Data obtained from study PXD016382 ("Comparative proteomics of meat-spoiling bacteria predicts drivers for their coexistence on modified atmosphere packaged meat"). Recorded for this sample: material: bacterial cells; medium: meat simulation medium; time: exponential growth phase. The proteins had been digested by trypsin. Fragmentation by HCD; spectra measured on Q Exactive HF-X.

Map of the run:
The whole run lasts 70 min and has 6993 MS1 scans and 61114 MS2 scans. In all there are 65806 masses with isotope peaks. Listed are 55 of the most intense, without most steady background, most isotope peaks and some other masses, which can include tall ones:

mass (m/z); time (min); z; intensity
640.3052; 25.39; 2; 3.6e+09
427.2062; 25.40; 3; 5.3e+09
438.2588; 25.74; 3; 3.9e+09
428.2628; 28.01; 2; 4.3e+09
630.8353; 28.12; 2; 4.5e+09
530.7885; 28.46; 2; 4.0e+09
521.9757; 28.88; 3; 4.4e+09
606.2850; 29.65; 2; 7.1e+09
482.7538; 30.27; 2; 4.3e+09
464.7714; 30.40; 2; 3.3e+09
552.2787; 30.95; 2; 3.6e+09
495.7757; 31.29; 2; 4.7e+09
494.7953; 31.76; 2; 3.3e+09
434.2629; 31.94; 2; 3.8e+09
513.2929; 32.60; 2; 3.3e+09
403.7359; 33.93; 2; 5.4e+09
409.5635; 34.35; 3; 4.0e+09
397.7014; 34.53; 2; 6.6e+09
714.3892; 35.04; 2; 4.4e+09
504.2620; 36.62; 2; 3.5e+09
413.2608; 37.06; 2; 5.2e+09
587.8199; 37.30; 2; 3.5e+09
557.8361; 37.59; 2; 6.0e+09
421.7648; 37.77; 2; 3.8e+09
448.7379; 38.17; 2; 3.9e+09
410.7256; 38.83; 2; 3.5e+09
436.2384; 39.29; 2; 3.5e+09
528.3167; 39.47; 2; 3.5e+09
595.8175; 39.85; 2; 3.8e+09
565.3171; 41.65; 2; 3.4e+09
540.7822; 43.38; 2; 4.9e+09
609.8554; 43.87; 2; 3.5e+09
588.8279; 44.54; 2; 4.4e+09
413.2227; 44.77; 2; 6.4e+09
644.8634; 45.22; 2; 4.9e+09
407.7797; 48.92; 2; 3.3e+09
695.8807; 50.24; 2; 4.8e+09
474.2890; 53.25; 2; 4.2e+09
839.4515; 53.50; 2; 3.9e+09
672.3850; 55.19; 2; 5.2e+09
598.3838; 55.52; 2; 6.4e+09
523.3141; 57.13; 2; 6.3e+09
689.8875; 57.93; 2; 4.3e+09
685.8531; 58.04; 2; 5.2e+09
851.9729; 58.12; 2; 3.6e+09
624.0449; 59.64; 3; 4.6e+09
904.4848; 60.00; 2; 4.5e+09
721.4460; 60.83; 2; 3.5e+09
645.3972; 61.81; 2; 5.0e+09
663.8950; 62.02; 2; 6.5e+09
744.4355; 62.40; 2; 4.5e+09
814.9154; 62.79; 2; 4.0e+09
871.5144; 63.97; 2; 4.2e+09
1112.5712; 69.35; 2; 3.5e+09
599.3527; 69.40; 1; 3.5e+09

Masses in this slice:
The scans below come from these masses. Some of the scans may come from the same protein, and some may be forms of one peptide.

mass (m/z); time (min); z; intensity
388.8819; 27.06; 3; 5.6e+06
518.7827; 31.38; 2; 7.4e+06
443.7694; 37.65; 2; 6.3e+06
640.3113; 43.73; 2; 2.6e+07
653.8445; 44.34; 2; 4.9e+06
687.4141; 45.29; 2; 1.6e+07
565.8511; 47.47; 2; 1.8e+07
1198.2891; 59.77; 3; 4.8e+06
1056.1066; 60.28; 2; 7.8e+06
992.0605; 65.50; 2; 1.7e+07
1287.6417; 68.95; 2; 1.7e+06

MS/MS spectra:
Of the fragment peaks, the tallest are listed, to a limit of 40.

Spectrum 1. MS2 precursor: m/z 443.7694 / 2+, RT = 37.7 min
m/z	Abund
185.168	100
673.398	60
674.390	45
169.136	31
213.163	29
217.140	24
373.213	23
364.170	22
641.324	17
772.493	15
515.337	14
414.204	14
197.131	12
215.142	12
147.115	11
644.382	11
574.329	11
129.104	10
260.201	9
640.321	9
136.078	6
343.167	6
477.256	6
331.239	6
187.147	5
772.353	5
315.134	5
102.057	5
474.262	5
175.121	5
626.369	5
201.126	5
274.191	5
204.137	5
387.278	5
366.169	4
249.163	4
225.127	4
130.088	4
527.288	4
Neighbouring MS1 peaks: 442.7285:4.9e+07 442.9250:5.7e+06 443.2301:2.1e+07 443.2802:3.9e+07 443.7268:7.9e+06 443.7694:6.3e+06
Assigned peaks: 185.168: a2 | 213.163: b2 | 373.213: y3 | 147.115: y1 | 474.262: y4 | 130.088: y1-NH3
Leading candidate: VISLTPEK
P(correct): 0.60
Other contenders: other, 0.40
Protein: a variant or close relative of Zinc metalloprotease (rseP, A0A7Z8CWX3), if the peptide is right

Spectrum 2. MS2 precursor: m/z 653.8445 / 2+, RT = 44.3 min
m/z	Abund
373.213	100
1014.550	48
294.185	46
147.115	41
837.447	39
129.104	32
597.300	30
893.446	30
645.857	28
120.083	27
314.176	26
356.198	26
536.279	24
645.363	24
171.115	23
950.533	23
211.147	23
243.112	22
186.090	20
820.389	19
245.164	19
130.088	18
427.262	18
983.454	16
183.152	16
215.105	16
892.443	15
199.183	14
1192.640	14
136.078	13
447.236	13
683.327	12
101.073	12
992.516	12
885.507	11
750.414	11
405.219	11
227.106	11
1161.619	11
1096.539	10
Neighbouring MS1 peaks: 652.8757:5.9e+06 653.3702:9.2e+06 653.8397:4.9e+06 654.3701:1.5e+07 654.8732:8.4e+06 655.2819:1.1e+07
Assigned peaks: 597.300: y9(2+) | 211.147: b2 | 820.389: y6 | 983.454: y7 | 183.152: a2 | 136.078: imm Y | 683.327: y5 | 1096.539: y8
Leading candidate: LPLYHMDVYR
P(correct): 0.99
Protein: tRNA threonylcarbamoyladenosine biosynthesis protein TsaE (tsaE, A0AAW8R5Q3)

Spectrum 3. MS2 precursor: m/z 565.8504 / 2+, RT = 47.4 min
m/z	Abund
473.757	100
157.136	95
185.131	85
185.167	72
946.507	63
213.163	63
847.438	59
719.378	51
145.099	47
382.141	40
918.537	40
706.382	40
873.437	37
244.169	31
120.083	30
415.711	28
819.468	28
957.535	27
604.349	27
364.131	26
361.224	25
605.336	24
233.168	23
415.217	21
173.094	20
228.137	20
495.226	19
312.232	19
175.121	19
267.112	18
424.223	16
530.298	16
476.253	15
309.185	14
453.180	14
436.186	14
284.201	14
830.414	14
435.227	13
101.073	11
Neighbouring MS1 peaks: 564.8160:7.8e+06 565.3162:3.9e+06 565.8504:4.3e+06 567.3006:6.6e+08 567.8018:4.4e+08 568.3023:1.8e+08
Assigned peaks: 185.167: a2 | 213.163: b2 | 918.537: y10 | 706.382: y8 | 819.468: y9 | 605.336: y7 | 312.232: b3 | 530.298: y6-H2O | 435.227: y5
Leading candidate: LVVLTGLSGSGK
P(correct): 0.55
Other contenders: LVVITGLSGSGK, 0.30
Leucine and isoleucine cannot be told apart here.
Protein: UvrABC system protein A (uvrA, A0A2R7ZYT8)

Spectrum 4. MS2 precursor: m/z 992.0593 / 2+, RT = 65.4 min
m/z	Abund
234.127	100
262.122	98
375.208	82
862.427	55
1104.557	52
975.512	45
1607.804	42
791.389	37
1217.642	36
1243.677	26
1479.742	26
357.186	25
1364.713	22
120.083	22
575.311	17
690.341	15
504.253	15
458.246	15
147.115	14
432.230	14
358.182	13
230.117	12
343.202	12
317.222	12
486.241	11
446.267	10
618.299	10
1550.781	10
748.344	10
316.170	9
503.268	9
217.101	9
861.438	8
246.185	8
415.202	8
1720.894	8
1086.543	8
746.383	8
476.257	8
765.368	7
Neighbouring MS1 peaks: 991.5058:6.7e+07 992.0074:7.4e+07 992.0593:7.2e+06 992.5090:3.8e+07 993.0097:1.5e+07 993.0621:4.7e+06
Assigned peaks: 1243.677: y11 | 147.115: y1 | 230.117: b2 | 343.202: b3
Leading candidate: TQLLNAVPMEVVALDLEK
P(correct): 0.60
Other contenders: other, 0.40
Protein: Zinc metalloprotease (rseP, A0A7Z8CWX3), if the peptide is right

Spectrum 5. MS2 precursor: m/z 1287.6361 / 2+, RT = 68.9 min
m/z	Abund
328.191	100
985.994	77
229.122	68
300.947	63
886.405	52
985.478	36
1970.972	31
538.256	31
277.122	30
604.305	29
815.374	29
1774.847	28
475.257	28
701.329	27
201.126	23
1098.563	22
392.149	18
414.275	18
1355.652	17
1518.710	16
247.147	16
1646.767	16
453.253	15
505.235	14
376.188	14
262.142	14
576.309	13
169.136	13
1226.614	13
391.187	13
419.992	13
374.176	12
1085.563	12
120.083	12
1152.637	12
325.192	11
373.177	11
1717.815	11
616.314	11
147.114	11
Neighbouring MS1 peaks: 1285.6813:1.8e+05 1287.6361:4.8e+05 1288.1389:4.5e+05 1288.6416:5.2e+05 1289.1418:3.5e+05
Assigned peaks: 328.191: b3 | 985.994: y17(2+) | 229.122: b2 | 886.405: y7 | 985.478: y8 | 1970.972: y17 | 538.256: y4 | 277.122: FE internal | 604.305: b5 | 815.374: y13-NH3(2+) | 1774.847: y15 | 475.257: b4 | 701.329: y5 | 201.126: a2 | 1098.563: y9 | 392.149: FED internal | 1355.652: y11 | 1518.710: y12 | 247.147: VF internal | 1646.767: y13 | 453.253: PVGAQ internal | 376.188: VFE internal | 262.142: y2 | 576.309: a5 | 1226.614: y10 | 391.187: y3 | 374.176: FEP internal | 120.083: imm F | 325.192: PVGA internal | 373.177: y3-H2O | 1717.815: y14 | 616.314: PVGAQY internal | 147.114: y1
Leading candidate: DLVFEPVGAQYEQIVANYFEDK
P(correct): 0.90
Protein: tRNA threonylcarbamoyladenosine biosynthesis protein TsaE (tsaE, A0AAW8R5Q3)

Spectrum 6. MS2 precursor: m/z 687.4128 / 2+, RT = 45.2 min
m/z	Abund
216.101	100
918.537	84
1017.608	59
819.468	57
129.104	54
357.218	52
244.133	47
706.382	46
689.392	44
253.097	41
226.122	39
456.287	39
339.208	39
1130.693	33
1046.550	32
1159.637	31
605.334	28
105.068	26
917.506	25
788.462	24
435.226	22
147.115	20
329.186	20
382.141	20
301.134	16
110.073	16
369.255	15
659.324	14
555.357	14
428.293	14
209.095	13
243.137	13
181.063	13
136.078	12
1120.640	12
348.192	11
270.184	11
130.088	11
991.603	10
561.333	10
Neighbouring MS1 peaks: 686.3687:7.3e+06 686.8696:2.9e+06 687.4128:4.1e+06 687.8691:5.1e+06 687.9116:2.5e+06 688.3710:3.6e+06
Assigned peaks: 918.537: y10 | 1017.608: y11 | 819.468: y9 | 129.104: y1-H2O | 357.218: b3 | 244.133: b2 | 706.382: y8 | 226.122: b2-H2O | 456.287: b4 | 339.208: b3-H2O | 1130.693: y12 | 605.334: y7 | 435.226: y5 | 147.115: y1 | 555.357: b5 | 428.293: a4 | 348.192: y4 | 130.088: y1-NH3
Leading candidate: DKLVVLTGLSGSGK
P(correct): 0.65
Other contenders: DKLVVITGLSGSGK, 0.35
Leucine and isoleucine cannot be told apart here.
Protein: UvrABC system protein A (uvrA, A0A2R7ZYT8)

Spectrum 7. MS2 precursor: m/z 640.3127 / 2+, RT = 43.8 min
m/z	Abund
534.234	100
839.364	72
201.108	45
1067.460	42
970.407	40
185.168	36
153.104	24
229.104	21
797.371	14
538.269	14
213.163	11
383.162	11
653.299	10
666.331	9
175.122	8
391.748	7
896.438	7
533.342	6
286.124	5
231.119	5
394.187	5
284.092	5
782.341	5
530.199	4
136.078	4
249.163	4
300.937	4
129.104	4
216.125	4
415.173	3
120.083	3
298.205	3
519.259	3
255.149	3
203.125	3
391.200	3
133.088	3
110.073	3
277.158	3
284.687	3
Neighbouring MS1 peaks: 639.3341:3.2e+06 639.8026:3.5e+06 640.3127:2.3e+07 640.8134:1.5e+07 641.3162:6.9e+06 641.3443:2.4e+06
Assigned peaks: 534.234: y9(2+) | 839.364: y7 | 201.108: PM-CO internal | 1067.460: y9 | 970.407: y8 | 185.168: a2 | 229.104: PM internal | 538.269: y4 | 213.163: b2 | 383.162: y6-NH3(2+) | 653.299: y5 | 175.122: y1 | 286.124: PMG internal | 782.341: y6 | 530.199: PMGED internal | 415.173: PMGE internal | 120.083: imm F | 391.200: y3
Leading candidate: LVPMGEDFSER
P(correct): 0.99
Protein: tRNA threonylcarbamoyladenosine biosynthesis protein TsaE (tsaE, A0AAW8R5Q3)

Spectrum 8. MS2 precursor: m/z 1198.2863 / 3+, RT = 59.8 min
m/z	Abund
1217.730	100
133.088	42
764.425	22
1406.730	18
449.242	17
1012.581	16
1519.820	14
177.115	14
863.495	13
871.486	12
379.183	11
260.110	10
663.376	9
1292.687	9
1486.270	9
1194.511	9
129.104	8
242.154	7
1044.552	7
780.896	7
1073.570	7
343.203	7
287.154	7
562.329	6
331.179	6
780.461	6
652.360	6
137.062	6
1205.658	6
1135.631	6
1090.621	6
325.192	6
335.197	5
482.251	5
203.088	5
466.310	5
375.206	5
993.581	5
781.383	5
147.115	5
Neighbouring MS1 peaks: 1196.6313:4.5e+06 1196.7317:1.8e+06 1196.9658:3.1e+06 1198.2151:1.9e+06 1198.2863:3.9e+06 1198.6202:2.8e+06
Assigned peaks: 764.425: y7 | 1406.730: y13 | 449.242: y4 | 1519.820: y14 | 863.495: y8 | 260.110: b3 | 663.376: y6 | 1292.687: y12 | 1194.511: b11 | 129.104: y1-H2O | 562.329: y5 | 1205.658: y11 | 1135.631: y22(2+) | 1090.621: y10 | 335.197: y3 | 482.251: PGMPV internal | 203.088: b2 | 466.310: PVGLV internal | 147.115: y1
Leading candidate: MAGFGEEETEIKPGMPVGLVINSDNLVTTINTSK as its M+1 isotope
P(correct): 0.90
Protein: Zinc metalloprotease (rseP, A0A7Z8CWX3)

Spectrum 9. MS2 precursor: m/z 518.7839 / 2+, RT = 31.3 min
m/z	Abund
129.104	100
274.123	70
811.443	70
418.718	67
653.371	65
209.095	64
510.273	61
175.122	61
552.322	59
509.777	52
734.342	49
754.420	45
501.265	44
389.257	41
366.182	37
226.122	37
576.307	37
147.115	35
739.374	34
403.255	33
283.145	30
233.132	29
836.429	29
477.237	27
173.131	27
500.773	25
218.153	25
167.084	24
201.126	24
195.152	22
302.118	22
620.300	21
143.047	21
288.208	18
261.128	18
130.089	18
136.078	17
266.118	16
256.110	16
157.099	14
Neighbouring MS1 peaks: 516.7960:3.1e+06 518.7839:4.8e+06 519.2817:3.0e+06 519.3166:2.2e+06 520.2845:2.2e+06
Assigned peaks: 811.443: y7 | 653.371: y5 | 209.095: b2-NH3 | 510.273: precursor-NH3(2+) | 175.122: y1 | 552.322: y4 | 509.777: precursor-H2O(2+) | 754.420: y6 | 389.257: y3 | 366.182: b4-H2O | 226.122: b2 | 283.145: b3 | 288.208: y2 | 136.078: imm Y | 266.118: b3-NH3
Leading candidate: KN(-nh3)GTTYTLR
P(correct): 0.55
Other contenders: KN(-nh3)GTTYTIR, 0.10; other, 0.35
Leucine and isoleucine cannot be told apart here.
Protein: Zinc metalloprotease (rseP, A0A7Z8CWX3), if the peptide is right

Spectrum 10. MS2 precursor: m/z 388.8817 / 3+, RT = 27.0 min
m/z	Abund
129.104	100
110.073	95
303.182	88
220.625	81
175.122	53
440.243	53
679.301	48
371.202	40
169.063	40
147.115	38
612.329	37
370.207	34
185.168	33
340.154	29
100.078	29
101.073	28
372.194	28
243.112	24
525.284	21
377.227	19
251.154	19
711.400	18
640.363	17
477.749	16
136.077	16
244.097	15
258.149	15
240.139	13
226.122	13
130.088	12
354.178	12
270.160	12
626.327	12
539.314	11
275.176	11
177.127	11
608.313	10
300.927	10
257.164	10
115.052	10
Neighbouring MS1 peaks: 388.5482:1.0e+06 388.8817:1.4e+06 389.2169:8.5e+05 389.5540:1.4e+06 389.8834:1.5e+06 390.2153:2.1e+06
Assigned peaks: 110.073: imm H | 303.182: y3 | 220.625: y4(2+) | 175.122: y1 | 440.243: y4 | 169.063: b2 | 377.227: y7(2+) | 640.363: y6 | 270.160: y5(2+) | 626.327: b6 | 539.314: y5 | 608.313: b6-H2O
Leading candidate: AN(-nh3)DKITVHGAR
P(correct): 0.70
Other contenders: other, 0.30
Protein: UvrABC system protein A (uvrA, A0A2R7ZYT8), if the peptide is right

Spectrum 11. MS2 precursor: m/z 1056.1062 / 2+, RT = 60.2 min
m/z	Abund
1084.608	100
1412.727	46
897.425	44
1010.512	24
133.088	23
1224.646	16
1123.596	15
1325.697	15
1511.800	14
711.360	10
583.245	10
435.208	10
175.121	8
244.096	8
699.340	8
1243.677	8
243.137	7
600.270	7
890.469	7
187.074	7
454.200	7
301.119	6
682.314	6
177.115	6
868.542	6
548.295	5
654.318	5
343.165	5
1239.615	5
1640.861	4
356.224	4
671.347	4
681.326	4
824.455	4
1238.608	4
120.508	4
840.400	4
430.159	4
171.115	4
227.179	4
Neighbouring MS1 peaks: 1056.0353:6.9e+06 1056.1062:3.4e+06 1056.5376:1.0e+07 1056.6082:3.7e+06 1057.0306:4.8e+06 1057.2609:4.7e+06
Assigned peaks: 1325.697: y12-NH3 | 1243.677: y11 | 868.542: b8 | 1640.861: y15
Leading candidate: KTQLLNAVPMEVVALDLEK
P(correct): 0.50
Other contenders: KVDLPDNIQTATLIRQER as its M+1 isotope, 0.10; other, 0.40
The evidence is split between these peptides.
Protein: Zinc metalloprotease (rseP, A0A7Z8CWX3), if the peptide is right

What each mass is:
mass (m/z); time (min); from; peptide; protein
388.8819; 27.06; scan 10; AN(-nh3)DKITVHGAR (uncertain); uvrA, if the peptide is right
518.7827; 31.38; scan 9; KN(-nh3)GTTYTLR (uncertain); rseP, if the peptide is right
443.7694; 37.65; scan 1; VISLTPEK (uncertain); a variant or close relative of rseP, if the peptide is right
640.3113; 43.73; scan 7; LVPMGEDFSER; tsaE
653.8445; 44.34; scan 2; LPLYHMDVYR; tsaE
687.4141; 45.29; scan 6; DKLVVLTGLSGSGK (I or L uncertain); uvrA
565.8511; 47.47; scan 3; LVVLTGLSGSGK (I or L uncertain); uvrA
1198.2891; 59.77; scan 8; MAGFGEEETEIKPGMPVGLVINSDNLVTTINTSK as its M+1 isotope; rseP
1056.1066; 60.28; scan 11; KTQLLNAVPMEVVALDLEK (uncertain); rseP, if the peptide is right
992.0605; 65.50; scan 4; TQLLNAVPMEVVALDLEK (uncertain); rseP, if the peptide is right
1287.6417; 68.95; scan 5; DLVFEPVGAQYEQIVANYFEDK; tsaE

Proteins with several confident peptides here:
- Scans 2, 5 and 7: 3 peptides of tRNA threonylcarbamoyladenosine biosynthesis protein TsaE (tsaE, A0AAW8R5Q3). These scans cover residues 72-81 and 123-155 of its 155 residues.
- Scans 3 and 6: 2 peptides of UvrABC system protein A (uvrA, A0A2R7ZYT8). These scans cover residues 26-39 of its 947 residues. Scan 10 may belong here too.